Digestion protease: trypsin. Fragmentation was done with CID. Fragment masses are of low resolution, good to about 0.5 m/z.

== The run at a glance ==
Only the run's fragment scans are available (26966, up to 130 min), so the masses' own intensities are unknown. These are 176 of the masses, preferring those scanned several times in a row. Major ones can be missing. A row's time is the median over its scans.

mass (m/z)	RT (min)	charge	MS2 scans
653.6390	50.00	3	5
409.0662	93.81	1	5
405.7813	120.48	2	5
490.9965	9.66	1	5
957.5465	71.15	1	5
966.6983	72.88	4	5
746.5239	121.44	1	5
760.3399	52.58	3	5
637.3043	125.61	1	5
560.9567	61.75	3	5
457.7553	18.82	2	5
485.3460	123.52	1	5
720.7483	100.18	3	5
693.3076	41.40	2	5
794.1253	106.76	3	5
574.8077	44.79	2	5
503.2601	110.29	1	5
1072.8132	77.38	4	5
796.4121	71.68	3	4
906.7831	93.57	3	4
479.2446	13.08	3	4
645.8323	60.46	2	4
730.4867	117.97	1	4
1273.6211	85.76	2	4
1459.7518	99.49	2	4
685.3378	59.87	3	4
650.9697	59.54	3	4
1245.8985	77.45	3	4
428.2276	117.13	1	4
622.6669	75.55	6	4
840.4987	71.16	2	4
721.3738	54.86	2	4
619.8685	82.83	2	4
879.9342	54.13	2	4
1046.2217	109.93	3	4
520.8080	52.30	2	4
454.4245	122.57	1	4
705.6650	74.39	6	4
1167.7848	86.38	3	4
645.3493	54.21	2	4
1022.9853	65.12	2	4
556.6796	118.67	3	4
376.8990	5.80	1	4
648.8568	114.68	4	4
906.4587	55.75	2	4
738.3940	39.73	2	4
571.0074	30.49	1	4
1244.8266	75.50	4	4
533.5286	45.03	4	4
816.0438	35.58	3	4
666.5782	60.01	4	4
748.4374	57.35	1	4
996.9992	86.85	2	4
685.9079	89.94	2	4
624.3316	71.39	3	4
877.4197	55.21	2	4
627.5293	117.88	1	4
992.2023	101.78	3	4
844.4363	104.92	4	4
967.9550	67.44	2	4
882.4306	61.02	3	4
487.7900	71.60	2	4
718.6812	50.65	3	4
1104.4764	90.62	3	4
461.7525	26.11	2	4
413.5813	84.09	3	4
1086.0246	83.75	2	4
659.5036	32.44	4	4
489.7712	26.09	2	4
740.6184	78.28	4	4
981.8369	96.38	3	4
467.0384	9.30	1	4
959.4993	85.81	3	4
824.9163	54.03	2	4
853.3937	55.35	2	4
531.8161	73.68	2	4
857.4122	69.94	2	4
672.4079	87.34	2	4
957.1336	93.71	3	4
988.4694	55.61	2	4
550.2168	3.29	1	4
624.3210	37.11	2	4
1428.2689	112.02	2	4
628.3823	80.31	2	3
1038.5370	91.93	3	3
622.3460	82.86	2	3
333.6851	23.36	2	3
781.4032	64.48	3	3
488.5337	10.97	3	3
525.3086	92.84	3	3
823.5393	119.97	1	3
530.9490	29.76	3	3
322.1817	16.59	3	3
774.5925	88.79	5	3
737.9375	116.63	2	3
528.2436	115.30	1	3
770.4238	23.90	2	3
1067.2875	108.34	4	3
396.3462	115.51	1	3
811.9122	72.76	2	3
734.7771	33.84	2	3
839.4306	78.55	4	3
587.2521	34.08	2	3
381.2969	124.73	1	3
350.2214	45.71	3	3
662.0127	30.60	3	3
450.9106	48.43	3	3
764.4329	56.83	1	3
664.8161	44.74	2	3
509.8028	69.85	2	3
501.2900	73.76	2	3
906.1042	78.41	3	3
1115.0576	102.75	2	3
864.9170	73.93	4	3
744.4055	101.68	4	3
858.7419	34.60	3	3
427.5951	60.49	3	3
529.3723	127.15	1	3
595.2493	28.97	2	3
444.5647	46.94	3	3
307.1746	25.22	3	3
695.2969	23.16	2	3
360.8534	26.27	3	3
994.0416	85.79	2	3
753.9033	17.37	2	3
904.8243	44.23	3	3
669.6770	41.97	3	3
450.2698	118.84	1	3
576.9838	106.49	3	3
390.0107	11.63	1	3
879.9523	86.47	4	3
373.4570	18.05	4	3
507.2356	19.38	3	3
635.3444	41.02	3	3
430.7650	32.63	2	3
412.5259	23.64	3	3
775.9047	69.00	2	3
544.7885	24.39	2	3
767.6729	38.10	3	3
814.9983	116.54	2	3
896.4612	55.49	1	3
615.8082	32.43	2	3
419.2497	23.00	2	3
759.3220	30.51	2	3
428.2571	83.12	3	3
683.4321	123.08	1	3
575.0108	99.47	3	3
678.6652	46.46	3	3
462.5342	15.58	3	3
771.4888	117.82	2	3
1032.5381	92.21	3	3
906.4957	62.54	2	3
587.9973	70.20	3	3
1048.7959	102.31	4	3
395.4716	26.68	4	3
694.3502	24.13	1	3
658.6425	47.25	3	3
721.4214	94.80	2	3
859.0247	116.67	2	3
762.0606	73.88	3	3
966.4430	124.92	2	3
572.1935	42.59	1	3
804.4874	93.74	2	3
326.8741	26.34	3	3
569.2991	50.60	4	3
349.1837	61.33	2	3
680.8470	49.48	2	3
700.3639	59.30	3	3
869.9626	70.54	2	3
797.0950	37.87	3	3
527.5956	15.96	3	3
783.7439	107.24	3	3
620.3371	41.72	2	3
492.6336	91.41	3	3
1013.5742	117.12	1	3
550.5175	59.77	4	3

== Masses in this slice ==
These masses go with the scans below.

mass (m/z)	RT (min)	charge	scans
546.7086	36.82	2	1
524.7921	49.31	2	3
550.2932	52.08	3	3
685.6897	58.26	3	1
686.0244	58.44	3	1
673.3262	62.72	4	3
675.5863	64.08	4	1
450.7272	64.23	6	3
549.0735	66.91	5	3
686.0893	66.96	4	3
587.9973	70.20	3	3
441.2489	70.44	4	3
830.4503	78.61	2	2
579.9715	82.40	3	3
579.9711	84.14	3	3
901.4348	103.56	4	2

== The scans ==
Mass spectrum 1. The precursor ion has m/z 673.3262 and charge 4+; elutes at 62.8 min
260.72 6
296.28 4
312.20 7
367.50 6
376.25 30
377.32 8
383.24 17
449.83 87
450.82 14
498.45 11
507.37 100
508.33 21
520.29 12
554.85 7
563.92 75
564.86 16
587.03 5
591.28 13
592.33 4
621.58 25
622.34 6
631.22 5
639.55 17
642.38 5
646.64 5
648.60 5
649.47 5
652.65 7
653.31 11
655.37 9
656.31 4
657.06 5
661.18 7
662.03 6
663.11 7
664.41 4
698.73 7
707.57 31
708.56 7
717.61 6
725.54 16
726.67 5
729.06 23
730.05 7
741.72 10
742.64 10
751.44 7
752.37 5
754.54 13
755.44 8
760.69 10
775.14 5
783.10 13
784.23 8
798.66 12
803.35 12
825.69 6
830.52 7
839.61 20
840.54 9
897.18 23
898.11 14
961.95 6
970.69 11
Peak annotations: 312.20 y2 +HR; 383.24 y3 +A; 520.29 y4 +H; 591.28 y5 +A; 751.44 y6 +C(cam); 376.25 y6^2; 449.83 y7^2 +F; 507.37 y8^2 +D; 563.92 y9^2 +L; 639.55 y10^2 +C(triox); 725.54 y12^2 +TA; 760.69 y20^3; 754.54 b7; 621.58 b12^2; 707.57 b14^2 +TA; 783.10 b15^2 +C(triox); 897.18 b17^2 +LD; 970.69 b18^2 +F; 803.35 y14^2 or y21^3; 839.61 b16^2 or b23^3; 592.33 y5 isotope
Ranked matches:
1) LGLKEGRPFSGVTAC(triox)LDFC(cam)AHAHR (confidence 0.90)

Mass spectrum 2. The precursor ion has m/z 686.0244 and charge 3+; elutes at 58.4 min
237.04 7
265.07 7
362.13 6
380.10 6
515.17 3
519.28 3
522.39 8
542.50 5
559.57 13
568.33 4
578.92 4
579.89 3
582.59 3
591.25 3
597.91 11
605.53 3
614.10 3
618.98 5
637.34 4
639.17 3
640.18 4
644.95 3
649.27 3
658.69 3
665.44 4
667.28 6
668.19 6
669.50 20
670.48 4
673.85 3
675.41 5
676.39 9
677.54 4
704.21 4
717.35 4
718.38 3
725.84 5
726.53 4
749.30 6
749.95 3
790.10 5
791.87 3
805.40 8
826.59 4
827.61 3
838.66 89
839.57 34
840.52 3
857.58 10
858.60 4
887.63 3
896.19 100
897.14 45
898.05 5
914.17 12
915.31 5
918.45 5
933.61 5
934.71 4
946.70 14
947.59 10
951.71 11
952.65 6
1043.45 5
Peak annotations: 717.35 y7; 568.33 y10^2 +VRY; 618.98 y11^2 +T; 669.50 y12^2 +T; 790.10 y14^2 +QL; 838.66 y15^2 +P; 896.19 y16^2 +D; 597.91 y16^3; 946.70 y17^2 +T; 265.07 b2 +YT; 380.10 b3 +D; 362.13 b3-H2O; 559.57 y15^3 or y10-H2O^2
Ranked matches:
1) YTDPQLTTVRYPIASMAK as its M+1 isotope (confidence 0.99)

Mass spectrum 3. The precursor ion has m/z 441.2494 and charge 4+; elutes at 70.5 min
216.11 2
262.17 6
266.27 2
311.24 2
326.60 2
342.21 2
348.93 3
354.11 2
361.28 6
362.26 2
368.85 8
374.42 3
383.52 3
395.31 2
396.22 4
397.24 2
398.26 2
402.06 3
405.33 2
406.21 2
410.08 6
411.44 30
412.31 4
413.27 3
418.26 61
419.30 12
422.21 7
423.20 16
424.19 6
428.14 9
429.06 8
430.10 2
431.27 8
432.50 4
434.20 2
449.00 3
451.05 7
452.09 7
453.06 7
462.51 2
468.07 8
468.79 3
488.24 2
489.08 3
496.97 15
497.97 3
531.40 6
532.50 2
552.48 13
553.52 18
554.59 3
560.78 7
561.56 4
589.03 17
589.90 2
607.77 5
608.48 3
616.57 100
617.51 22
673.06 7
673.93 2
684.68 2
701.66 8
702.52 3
Peak annotations: 262.17 y2 +SR; 361.28 y3 +V; 418.26 y4 +G; 531.40 y5 +L; 552.48 b9^2; 368.85 b9^3; 616.57 b10^2 +Q; 411.44 b10^3; 468.07 b12^3 +LG; 362.26 y3 isotope; 419.30 y4 isotope; 532.50 y5 isotope
Ranked matches:
1) MRLDKFIAQQLGVSR (confidence 0.99)

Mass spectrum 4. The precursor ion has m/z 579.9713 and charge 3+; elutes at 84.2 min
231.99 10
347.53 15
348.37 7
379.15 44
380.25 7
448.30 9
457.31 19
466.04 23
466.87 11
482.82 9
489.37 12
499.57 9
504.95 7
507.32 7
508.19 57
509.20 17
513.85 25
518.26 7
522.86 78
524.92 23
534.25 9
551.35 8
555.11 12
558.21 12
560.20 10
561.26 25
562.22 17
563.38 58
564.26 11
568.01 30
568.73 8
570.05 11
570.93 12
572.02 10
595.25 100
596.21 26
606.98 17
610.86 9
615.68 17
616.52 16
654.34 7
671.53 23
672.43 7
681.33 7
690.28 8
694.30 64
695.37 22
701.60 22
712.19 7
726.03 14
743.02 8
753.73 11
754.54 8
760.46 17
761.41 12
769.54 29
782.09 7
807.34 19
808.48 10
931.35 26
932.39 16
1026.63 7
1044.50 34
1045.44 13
Peak annotations: 231.99 y2 +GR; 379.15 y3 +F; 508.19 y4 +E; 595.25 y5 +S; 694.30 y6 +V; 807.34 y7 +I; 489.37 y8^2 +K(ac); 524.92 y9^2 +A; 610.86 y11^2 +AT; 726.03 y13^2 +TE; 769.54 y14^2 +S; 518.26 b5; 690.28 b7 +AT; 931.35 b9 +AK(ac); 1044.50 b10 +I; 522.86 b10^2; 760.46 y14-H2O^2; 457.31 b9-H2O^2; 563.38 b11-H2O^2; 606.98 b12-H2O^2; 671.53 b13-H2O^2; 561.26 a6; 380.25 y3 isotope; 509.20 y4 isotope; 596.21 y5 isotope; 695.37 y6 isotope; 808.48 y7 isotope; 932.39 b9 isotope; 1045.44 b10 isotope
Ranked matches:
1) SLSTEATAK(ac)IVSEFGR (confidence 0.99)

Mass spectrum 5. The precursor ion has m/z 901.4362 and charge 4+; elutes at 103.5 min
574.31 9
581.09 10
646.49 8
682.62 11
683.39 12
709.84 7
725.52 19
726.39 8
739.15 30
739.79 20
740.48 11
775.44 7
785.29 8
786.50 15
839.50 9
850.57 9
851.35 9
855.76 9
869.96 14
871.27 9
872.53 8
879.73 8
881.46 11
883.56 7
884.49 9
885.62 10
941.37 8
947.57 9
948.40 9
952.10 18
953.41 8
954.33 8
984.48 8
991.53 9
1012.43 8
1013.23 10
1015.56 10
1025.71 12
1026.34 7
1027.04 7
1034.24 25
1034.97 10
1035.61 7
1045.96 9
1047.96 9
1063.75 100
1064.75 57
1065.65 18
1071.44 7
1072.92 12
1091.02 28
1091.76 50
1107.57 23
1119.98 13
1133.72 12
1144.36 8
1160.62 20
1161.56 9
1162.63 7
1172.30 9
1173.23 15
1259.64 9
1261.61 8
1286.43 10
Peak annotations: 574.31 y5; 1160.62 y11; 1259.64 y12 +V; 1063.75 y19^2; 1119.98 y20^2 +L; 739.15 b13^2; 952.10 b17^2; 1025.71 b18^2 +F; 1161.56 y11 isotope
Ranked matches:
1) GFKGIMEGEYDHLPEQAFYMVGSIEEAVEKAK (confidence 0.90)

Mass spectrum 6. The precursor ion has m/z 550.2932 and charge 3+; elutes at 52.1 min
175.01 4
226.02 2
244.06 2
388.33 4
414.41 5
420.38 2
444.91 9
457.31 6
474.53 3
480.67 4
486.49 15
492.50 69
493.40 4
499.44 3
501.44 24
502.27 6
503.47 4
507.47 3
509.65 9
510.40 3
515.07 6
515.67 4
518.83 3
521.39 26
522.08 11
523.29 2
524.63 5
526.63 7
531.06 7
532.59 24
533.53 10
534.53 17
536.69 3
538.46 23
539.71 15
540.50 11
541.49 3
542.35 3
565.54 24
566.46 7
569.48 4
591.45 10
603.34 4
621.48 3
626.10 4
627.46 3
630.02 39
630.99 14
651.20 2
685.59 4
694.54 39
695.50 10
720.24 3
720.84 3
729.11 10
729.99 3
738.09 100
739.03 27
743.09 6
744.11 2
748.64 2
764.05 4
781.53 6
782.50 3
Peak annotations: 444.91 y7^2; 501.44 y8^2 +L; 565.54 y9^2 +K; 630.02 y10^2 +E; 694.54 y11^2 +E; 781.53 y13^2 +SS; 521.39 y13^3; 492.50 y12^3 or b13^3; 729.11 b13-H2O^2 or y12-H2O^2; 738.09 y12^2 or b13^2
Ranked matches:
1) SSSEEKLLCLVRER (confidence 0.99)

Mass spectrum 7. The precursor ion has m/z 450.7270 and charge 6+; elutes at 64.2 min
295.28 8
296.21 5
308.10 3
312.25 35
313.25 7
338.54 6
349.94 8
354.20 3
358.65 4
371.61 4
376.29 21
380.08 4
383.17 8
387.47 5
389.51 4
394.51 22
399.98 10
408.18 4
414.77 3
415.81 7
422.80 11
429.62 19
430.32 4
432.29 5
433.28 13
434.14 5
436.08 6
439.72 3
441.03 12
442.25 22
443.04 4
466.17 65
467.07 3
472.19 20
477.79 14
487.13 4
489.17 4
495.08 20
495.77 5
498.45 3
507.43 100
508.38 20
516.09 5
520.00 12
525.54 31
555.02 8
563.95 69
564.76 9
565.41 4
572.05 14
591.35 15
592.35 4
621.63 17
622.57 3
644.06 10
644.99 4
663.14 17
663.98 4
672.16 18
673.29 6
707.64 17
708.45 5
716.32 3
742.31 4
Compared with scan 1, the neutral mass is about 9.04 Da heavier. Shared peaks include scan 1's b12^2, b14^2, y2, y3, y5, y6^2, y8^2 and y9^2.
Peak annotations: 312.25 y2 +HR; 383.17 y3 +A; 591.35 y5 +AH; 376.29 y6^2 +C(cam); 507.43 y8^2 +DF; 563.95 y9^2 +L; 572.05 b11^2; 621.63 b12^2 +V; 672.16 b13^2 +T; 707.64 b14^2 +A; 472.19 b14^3; 525.54 b15^3 +C(cam); 663.14 b13-H2O^2; 592.35 y5 isotope
Ranked matches:
1) LGLKEGRPFSGVTAC(cam)LDFC(cam)AHAHR (confidence 0.90)

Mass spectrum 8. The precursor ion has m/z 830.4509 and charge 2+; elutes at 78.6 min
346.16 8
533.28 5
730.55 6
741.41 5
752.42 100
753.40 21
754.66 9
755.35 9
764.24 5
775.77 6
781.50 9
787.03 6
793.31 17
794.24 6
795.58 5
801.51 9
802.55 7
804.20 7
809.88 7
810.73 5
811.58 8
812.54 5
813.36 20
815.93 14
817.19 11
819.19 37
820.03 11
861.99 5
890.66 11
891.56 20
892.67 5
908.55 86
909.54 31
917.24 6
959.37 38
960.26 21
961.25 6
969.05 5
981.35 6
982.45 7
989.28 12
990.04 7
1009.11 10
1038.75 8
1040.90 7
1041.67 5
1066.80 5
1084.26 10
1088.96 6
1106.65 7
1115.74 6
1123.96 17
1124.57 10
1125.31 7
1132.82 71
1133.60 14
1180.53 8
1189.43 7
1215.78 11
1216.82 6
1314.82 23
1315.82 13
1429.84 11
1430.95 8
Peak annotations: 346.16 y3 +DPD; 752.42 y7; 795.58 b9; 908.55 b10 +L; 1215.78 b13 +PPI; 1314.82 b14 +V; 1429.84 b15 +D; 890.66 b10-H2O; 891.56 b10-NH3; 753.40 y7 isotope; 892.67 b10-NH3 isotope; 909.54 b10 isotope; 1216.82 b13 isotope; 1315.82 b14 isotope; 1430.95 b15 isotope
Ranked matches:
1) LIAGPAANSLPPIVDPD (confidence 0.60)

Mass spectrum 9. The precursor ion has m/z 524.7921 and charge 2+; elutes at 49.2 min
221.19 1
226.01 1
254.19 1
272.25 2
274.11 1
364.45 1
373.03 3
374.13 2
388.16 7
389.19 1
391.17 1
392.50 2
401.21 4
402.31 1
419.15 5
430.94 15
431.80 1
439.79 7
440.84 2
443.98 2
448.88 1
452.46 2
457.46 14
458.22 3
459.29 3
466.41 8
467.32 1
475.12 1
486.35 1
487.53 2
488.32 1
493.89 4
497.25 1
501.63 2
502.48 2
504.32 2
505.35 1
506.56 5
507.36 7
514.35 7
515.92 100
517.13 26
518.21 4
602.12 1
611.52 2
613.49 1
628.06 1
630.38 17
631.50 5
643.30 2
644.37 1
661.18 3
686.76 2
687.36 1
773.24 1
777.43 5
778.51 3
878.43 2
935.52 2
Peak annotations: 388.16 y3 +NRV; 630.38 y5 +LE; 777.43 y6 +F; 878.43 y7 +T; 439.79 y7^2; 272.25 b3 +LGT; 419.15 b4 +F; 661.18 b6 +LE; 466.41 b8^2 +NR; 430.94 y7-H2O^2; 401.21 b4-H2O; 514.35 b5-H2O; 643.30 b6-H2O; 457.46 b8-H2O^2; 504.32 a5; 515.92 prec-H2O^2; 389.19 y3 isotope; 402.31 b4-H2O isotope; 631.50 y5 isotope; 778.51 y6 isotope
Ranked matches:
1) LGTFLENRV (confidence 0.99)

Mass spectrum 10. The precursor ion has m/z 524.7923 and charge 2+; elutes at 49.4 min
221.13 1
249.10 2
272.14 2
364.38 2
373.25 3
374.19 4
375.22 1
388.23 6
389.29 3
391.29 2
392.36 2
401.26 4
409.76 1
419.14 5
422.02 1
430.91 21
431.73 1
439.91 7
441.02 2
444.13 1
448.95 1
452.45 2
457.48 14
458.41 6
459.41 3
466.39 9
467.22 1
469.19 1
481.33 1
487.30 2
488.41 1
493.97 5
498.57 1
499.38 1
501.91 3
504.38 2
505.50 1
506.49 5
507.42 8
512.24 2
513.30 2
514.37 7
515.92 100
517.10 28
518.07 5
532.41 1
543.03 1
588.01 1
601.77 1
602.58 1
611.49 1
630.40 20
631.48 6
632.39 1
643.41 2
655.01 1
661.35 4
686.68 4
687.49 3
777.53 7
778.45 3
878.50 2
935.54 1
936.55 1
The same precursor as scan 9 and at about the same time. Shared peaks include scan 9's b4, b6, b8^2, y3, y5, y6, y7 and y7^2.
Peak annotations: 388.23 y3 +NRV; 630.40 y5 +LE; 777.53 y6 +F; 878.50 y7 +T; 439.91 y7^2; 272.14 b3 +LGT; 419.14 b4 +F; 661.35 b6 +LE; 466.39 b8^2 +NR; 430.91 y7-H2O^2; 401.26 b4-H2O; 514.37 b5-H2O; 643.41 b6-H2O; 457.48 b8-H2O^2; 391.29 a4; 515.92 prec-H2O^2; 631.48 y5 isotope; 778.45 y6 isotope
Ranked matches:
1) LGTFLENRV (confidence 0.99)

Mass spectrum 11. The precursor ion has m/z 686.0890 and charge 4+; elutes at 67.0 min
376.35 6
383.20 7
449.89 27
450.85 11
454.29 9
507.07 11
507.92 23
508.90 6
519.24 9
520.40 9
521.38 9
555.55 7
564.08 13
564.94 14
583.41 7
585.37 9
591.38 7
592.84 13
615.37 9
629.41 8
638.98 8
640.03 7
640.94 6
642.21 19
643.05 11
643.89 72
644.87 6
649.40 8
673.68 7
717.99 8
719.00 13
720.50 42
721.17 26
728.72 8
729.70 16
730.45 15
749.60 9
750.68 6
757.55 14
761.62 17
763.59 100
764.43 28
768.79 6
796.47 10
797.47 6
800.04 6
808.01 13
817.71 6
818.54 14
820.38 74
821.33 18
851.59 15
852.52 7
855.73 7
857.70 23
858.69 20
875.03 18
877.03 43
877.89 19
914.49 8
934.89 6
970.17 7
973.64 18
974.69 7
Compared with scan 7, this peptide measures about 42.01 Da heavier. The peaks in common include scan 7's y3, y5 and y6^2. Shifted by that mass, divided by the ion's charge: scan 7's b11^2 to 592.84.
Peak annotations: 383.20 y3 +AHR; 591.38 y5 +AH; 376.35 y6^2 +C(cam); 449.89 y7^2 +F; 643.89 y10^2 +C(cam)LD; 729.70 y12^2 +TA; 808.01 y14^2 +GV; 851.59 y15^2 +S; 973.64 y17^2 +PF; 720.50 y19^3 +GR; 763.59 y20^3 +E; 820.38 y21^3 +K(ac); 877.03 y23^3 +GL; 454.29 b4; 583.41 b5 +E; 796.47 b7 +GR; 592.84 b11^2; 797.47 b7 isotope
Ranked matches:
1) LGLK(ac)EGRPFSGVTAC(cam)LDFC(cam)AHAHR (confidence 0.90)
2) (ac)-LGLKEGRPFSGVTAC(cam)LDFC(cam)AHAHR (confidence 0.10)
The doubt is over which residue is modified.

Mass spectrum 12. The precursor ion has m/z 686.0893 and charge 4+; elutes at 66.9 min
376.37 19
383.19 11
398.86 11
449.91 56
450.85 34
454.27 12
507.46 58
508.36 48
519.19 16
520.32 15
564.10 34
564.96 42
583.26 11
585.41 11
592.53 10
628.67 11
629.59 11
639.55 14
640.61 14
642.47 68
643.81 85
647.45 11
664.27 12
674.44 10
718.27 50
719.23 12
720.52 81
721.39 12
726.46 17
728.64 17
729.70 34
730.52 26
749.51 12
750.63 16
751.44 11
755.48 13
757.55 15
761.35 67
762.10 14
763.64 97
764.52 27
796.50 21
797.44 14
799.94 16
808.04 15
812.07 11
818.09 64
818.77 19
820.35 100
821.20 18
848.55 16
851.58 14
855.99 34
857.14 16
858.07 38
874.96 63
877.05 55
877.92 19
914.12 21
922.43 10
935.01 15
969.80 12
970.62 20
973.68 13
Same precursor as scan 11 and at about the same time. Recurring here: that scan's y12^2, y14^2, y15^2, y17^2, y19^3, y20^3, y21^3 and y23^3.
Peak annotations: 383.19 y3 +AHR; 449.91 y7^2; 507.46 y8^2 +D; 729.70 y12^2; 808.04 y14^2 +GV; 851.58 y15^2 +S; 973.68 y17^2 +PF; 720.52 y19^3 +GR; 763.64 y20^3 +E; 820.35 y21^3 +K(ac); 858.07 y22^3 +L; 877.05 y23^3 +G; 454.27 b4; 583.26 b5 +E; 796.50 b7 +GR; 398.86 b7^2; 642.47 b12^2; 728.64 b14^2 +TA; 922.43 b17^2 +C(cam)LD; 797.44 b7 isotope
Ranked matches:
1) LGLK(ac)EGRPFSGVTAC(cam)LDFC(cam)AHAHR (confidence 0.85)
2) (ac)-LGLKEGRPFSGVTAC(cam)LDFC(cam)AHAHR (confidence 0.15)
The doubt is over which residue is modified.

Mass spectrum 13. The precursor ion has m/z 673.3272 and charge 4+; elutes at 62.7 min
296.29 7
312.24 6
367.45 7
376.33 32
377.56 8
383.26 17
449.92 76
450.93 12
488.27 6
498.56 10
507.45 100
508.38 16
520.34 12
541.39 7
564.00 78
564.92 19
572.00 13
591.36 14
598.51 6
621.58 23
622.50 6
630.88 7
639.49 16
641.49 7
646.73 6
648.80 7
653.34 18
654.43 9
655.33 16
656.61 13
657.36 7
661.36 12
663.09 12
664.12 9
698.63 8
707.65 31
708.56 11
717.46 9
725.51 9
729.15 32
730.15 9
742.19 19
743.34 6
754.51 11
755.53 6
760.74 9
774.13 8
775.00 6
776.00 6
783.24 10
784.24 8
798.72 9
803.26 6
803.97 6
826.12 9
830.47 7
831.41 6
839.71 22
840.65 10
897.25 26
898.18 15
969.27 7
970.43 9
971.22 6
Same precursor as scan 1 and at about the same time. The peaks in common include that scan's y4, y5, y6^2, y7^2, y8^2, y9^2, y10^2 and y12^2.
Peak annotations: 312.24 y2 +HR; 383.26 y3 +A; 520.34 y4 +H; 591.36 y5 +A; 296.29 y5^2; 376.33 y6^2 +C(cam); 449.92 y7^2 +F; 507.45 y8^2 +D; 564.00 y9^2 +L; 639.49 y10^2 +C(triox); 725.51 y12^2 +TA; 541.39 b5; 754.51 b7 +GR; 572.00 b11^2; 621.58 b12^2 +V; 707.65 b14^2 +TA; 783.24 b15^2 +C(triox); 897.25 b17^2 +LD; 970.43 b18^2 +F; 663.09 b13-H2O^2; 839.71 b16^2 or b23^3; 755.53 b7 isotope
Ranked matches:
1) LGLKEGRPFSGVTAC(triox)LDFC(cam)AHAHR (confidence 0.85)

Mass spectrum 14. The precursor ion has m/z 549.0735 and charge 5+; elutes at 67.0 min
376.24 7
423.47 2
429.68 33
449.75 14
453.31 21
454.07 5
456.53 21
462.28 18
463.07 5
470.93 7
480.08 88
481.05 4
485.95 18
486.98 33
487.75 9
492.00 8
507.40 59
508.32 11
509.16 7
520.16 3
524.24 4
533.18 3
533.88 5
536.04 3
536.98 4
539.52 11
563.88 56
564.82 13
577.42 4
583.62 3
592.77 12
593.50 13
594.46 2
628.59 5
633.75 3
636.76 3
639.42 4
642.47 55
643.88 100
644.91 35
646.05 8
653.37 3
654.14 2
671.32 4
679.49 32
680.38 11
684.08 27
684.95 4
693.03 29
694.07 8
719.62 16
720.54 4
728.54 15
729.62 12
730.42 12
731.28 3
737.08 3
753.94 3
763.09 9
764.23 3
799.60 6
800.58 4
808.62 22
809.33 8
The same neutral mass as scan 12, in a different charge state and at about the same time. The peaks in common include scan 12's b12^2, b14^2, y7^2 and y8^2.
Peak annotations: 449.75 y7^2; 507.40 y8^2 +D; 563.88 y9^2 +L; 643.88 y10^2 +C(cam); 679.49 y11^2 +A; 486.98 y12^3 +T; 592.77 b11^2; 642.47 b12^2 +V; 693.03 b13^2 +T; 728.54 b14^2 +A; 808.62 b15^2 +C(cam); 684.08 b13-H2O^2; 719.62 b14-H2O^2
Ranked matches:
1) LGLK(ac)EGRPFSGVTAC(cam)LDFC(cam)AHAHR (confidence 0.90)
2) (ac)-LGLKEGRPFSGVTAC(cam)LDFC(cam)AHAHR (confidence 0.10)
The doubt is over which residue is modified.

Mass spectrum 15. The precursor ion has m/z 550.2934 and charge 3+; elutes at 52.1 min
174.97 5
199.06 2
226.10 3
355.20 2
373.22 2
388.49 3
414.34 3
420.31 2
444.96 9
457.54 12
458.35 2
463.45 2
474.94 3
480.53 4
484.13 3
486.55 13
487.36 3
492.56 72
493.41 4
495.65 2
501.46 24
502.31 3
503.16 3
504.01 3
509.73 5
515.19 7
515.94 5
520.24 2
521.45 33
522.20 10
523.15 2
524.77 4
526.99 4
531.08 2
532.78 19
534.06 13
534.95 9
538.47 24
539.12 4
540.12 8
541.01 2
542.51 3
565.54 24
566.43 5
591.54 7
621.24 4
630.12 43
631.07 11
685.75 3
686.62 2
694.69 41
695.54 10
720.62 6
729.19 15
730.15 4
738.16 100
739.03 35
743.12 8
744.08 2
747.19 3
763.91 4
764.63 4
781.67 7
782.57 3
The same precursor as scan 6 and at about the same time. The peaks in common include that scan's y7^2, y8^2, y9^2, y10^2, y11^2 and y13^3.
Peak annotations: 444.96 y7^2; 501.46 y8^2 +L; 565.54 y9^2 +K; 630.12 y10^2 +E; 694.69 y11^2 +E; 521.45 y13^3 +SS; 520.24 b5; 492.56 y12^3 or b13^3; 738.16 y12^2 or b13^2
Ranked matches:
1) SSSEEKLLCLVRER (confidence 0.99)

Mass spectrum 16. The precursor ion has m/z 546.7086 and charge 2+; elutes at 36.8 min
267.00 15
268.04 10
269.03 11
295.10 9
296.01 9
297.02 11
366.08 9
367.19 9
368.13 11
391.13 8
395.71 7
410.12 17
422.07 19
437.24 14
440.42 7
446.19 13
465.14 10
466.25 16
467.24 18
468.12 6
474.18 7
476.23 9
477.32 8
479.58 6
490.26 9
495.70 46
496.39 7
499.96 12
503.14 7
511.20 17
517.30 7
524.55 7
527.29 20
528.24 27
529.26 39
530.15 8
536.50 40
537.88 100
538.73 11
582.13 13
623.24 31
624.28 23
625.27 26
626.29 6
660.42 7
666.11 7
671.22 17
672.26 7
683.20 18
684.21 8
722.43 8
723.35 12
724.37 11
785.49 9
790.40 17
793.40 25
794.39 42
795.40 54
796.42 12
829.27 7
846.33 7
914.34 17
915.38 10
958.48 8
Peak annotations: 422.07 y3 +NEC(cam); 582.13 y4 +C(cam); 683.20 y5 +T; 846.33 y6 +Y; 410.12 b3 +FVY; 511.20 b4 +T; 671.22 b5 +C(cam); 914.34 b7 +NE; 666.11 y5-NH3; 829.27 y6-NH3; 537.88 prec-H2O^2; 672.26 b5 isotope; 684.21 y5 isotope; 915.38 b7 isotope
Ranked matches:
1) FVYTC(cam)NEC(cam) (confidence 0.99)

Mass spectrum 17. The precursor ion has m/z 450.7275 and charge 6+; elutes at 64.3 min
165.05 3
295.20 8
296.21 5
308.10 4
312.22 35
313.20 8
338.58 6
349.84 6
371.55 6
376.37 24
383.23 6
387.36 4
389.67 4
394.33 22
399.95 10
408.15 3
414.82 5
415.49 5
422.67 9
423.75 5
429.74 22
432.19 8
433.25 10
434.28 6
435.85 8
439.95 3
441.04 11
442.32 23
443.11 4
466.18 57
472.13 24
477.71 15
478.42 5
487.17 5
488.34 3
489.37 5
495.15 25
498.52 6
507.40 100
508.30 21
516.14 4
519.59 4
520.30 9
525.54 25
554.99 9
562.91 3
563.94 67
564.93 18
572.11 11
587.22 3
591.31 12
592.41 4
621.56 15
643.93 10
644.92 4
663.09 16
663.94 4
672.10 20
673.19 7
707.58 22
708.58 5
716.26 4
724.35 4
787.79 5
The same precursor as scan 7 and at about the same time. Shared peaks include that scan's b14^3, b15^3, y2, y3, y5, y6^2, y8^2 and y9^2.
Peak annotations: 312.22 y2 +HR; 383.23 y3 +A; 520.30 y4 +H; 591.31 y5 +A; 376.37 y6^2 +C(cam); 507.40 y8^2 +DF; 563.94 y9^2 +L; 572.11 b11^2; 621.56 b12^2 +V; 672.10 b13^2 +T; 707.58 b14^2 +A; 472.13 b14^3; 525.54 b15^3 +C(cam); 295.20 y2-NH3; 394.33 b4-H2O; 663.09 b13-H2O^2; 592.41 y5 isotope
Ranked matches:
1) LGLKEGRPFSGVTAC(cam)LDFC(cam)AHAHR (confidence 0.90)

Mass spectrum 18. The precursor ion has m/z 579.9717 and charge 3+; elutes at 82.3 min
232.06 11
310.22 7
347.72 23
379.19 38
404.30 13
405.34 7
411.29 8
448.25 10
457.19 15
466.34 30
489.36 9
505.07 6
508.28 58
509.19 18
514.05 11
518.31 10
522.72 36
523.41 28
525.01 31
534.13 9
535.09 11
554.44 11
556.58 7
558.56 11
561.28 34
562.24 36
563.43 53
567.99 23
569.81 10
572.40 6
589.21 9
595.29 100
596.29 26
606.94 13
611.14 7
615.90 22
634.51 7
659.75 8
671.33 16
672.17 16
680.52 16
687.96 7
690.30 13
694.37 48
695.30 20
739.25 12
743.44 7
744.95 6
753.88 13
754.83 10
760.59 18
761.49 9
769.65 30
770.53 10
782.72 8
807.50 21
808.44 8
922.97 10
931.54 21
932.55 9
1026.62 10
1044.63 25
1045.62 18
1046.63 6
The same precursor as scan 4, but 2 min earlier. Shared peaks include scan 4's y4, y5, y6, y7, y8^2, y9^2, y11^2 and y14^2.
Peak annotations: 232.06 y2 +GR; 379.19 y3 +F; 508.28 y4 +E; 595.29 y5 +S; 694.37 y6 +V; 347.72 y6^2; 807.50 y7 +I; 404.30 y7^2; 489.36 y8^2 +K(ac); 525.01 y9^2 +A; 611.14 y11^2 +AT; 769.65 y14^2 +STE; 518.31 b5; 589.21 b6 +A; 690.30 b7 +T; 931.54 b9 +AK(ac); 466.34 b9^2; 1044.63 b10 +I; 522.72 b10^2; 572.40 b11^2 +V; 615.90 b12^2 +S; 680.52 b13^2 +E; 753.88 b14^2 +F; 782.72 b15^2 +G; 743.44 b8-H2O; 1026.62 b10-H2O; 563.43 b11-H2O^2; 606.94 b12-H2O^2; 671.33 b13-H2O^2; 744.95 b14-H2O^2; 561.28 a6; 509.19 y4 isotope; 596.29 y5 isotope; 695.30 y6 isotope; 808.44 y7 isotope; 932.55 b9 isotope; 1045.62 b10 isotope
Ranked matches:
1) SLSTEATAK(ac)IVSEFGR (confidence 0.99)

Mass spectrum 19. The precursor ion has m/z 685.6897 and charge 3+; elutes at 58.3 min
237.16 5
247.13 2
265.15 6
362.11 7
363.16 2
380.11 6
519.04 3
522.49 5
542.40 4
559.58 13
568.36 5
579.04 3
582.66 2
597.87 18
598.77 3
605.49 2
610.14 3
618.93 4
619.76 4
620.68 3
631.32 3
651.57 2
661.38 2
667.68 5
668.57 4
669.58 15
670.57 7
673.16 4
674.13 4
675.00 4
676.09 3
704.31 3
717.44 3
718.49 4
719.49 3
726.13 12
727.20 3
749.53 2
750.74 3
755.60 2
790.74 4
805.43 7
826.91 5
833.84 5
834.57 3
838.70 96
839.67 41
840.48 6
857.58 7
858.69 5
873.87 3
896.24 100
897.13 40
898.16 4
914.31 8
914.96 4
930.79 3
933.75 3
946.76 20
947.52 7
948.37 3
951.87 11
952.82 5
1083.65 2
Peak annotations: 717.44 y7; 568.36 y10^2 +VRY; 618.93 y11^2 +T; 669.58 y12^2 +T; 726.13 y13^2 +L; 838.70 y15^2 +PQ; 896.24 y16^2 +D; 597.87 y16^3; 946.76 y17^2 +T; 265.15 b2 +YT; 380.11 b3 +D; 247.13 b2-H2O; 362.11 b3-H2O; 237.16 a2; 559.58 y15^3 or y10-H2O^2; 363.16 b3-H2O isotope
Ranked matches:
1) YTDPQLTTVRYPIASMAK (confidence 0.99)

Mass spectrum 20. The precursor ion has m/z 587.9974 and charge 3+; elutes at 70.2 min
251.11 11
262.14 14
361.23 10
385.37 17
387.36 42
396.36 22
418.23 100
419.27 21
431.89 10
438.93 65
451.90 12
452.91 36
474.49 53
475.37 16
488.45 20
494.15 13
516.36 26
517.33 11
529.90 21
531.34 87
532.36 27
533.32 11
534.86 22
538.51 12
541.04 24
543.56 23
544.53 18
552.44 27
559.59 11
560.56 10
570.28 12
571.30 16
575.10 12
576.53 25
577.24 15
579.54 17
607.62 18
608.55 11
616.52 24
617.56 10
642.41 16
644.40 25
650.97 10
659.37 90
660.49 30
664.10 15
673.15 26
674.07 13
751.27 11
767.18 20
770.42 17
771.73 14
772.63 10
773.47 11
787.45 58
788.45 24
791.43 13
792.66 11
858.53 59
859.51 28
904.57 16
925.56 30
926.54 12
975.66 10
Same neutral mass as scan 3, in a different charge state and at about the same time. Shared peaks include scan 3's b9^2, b10^2, y2, y3, y4 and y5.
Peak annotations: 262.14 y2 +SR; 361.23 y3 +V; 418.23 y4 +G; 531.34 y5 +L; 659.37 y6 +Q; 787.45 y7 +Q; 858.53 y8 +A; 516.36 b4; 644.40 b5 +K; 791.43 b6 +F; 396.36 b6^2; 904.57 b7 +I; 452.91 b7^2; 488.45 b8^2 +A; 552.44 b9^2 +Q; 616.52 b10^2 +Q; 642.41 y6-NH3; 773.47 b6-H2O; 419.27 y4 isotope; 517.33 b4 isotope; 532.36 y5 isotope; 660.49 y6 isotope; 788.45 y7 isotope; 859.51 y8 isotope
Ranked matches:
1) MRLDKFIAQQLGVSR (confidence 0.99)

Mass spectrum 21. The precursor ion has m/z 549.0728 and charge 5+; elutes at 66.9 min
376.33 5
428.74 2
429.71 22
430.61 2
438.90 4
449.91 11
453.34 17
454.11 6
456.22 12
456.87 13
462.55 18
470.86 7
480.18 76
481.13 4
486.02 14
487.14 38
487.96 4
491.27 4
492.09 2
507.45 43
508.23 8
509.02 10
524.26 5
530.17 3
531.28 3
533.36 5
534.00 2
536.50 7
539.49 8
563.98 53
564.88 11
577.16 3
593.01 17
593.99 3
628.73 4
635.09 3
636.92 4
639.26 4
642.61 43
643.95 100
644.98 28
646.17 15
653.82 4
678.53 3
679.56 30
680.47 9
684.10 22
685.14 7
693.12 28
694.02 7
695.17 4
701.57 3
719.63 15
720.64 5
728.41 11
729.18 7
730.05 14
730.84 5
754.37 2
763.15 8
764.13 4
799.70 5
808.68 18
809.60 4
Same neutral mass as scan 12, in a different charge state and at about the same time. The peaks in common include scan 12's b12^2, b14^2, y7^2, y8^2 and y12^2.
Peak annotations: 449.91 y7^2; 507.45 y8^2 +D; 563.98 y9^2 +L; 643.95 y10^2 +C(cam); 679.56 y11^2 +A; 730.05 y12^2 +T; 487.14 y12^3; 593.01 b11^2; 642.61 b12^2 +V; 693.12 b13^2 +T; 462.55 b13^3; 728.41 b14^2 +A; 808.68 b15^2 +C(cam); 684.10 b13-H2O^2; 719.63 b14-H2O^2
Ranked matches:
1) LGLK(ac)EGRPFSGVTAC(cam)LDFC(cam)AHAHR (confidence 0.90)
2) (ac)-LGLKEGRPFSGVTAC(cam)LDFC(cam)AHAHR (confidence 0.05)
The doubt is over which residue is modified.

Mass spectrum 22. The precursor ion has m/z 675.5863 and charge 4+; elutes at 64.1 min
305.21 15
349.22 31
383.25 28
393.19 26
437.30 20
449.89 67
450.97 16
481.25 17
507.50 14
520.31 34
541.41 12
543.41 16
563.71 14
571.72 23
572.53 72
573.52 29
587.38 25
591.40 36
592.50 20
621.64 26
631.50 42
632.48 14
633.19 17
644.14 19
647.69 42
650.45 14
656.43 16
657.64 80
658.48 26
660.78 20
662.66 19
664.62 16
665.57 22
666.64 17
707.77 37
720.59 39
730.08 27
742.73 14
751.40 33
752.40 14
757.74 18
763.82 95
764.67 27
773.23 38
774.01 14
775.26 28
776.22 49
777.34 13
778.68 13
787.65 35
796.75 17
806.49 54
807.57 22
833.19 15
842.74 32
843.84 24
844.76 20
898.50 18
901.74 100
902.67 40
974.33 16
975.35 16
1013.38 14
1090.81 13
Same neutral mass as scan 7, at another charge and at about the same time. Shared peaks include scan 7's b12^2, b14^2, y3, y5 and y8^2.
Peak annotations: 383.25 y3 +AHR; 520.31 y4 +H; 591.40 y5 +A; 751.40 y6 +C(cam); 898.50 y7 +F; 449.89 y7^2; 1013.38 y8 +D; 507.50 y8^2; 730.08 y12^2; 720.59 y19^3; 763.82 y20^3 +E; 806.49 y21^3 +K; 541.41 b5; 543.41 b10^2; 621.64 b12^2 +GV; 707.77 b14^2 +TA; 787.65 b15^2 +C(cam); 901.74 b17^2 +LD; 975.35 b18^2 +F; 1090.81 b20^2 +C(cam)A; 773.23 b21^3 +H; 752.40 y6 isotope
Ranked matches:
1) LGLKEGRPFSGVTAC(cam)LDFC(cam)AHAHR (confidence 0.99)

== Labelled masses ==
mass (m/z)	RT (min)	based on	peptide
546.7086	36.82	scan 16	FVYTC(cam)NEC(cam)
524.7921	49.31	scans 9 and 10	LGTFLENRV
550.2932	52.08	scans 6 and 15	SSSEEKLLCLVRER
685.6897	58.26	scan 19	YTDPQLTTVRYPIASMAK
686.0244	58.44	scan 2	YTDPQLTTVRYPIASMAK as its M+1 isotope
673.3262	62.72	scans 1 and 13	LGLKEGRPFSGVTAC(triox)LDFC(cam)AHAHR
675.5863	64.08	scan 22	LGLKEGRPFSGVTAC(cam)LDFC(cam)AHAHR
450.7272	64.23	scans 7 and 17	LGLKEGRPFSGVTAC(cam)LDFC(cam)AHAHR
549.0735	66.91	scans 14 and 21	LGLK(ac)EGRPFSGVTAC(cam)LDFC(cam)AHAHR (site uncertain)
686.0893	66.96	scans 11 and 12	LGLK(ac)EGRPFSGVTAC(cam)LDFC(cam)AHAHR (site uncertain)
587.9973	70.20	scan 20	MRLDKFIAQQLGVSR
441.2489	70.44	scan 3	MRLDKFIAQQLGVSR
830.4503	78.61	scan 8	LIAGPAANSLPPIVDPD (uncertain)
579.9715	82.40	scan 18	SLSTEATAK(ac)IVSEFGR
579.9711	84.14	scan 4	SLSTEATAK(ac)IVSEFGR
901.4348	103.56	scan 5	GFKGIMEGEYDHLPEQAFYMVGSIEEAVEKAK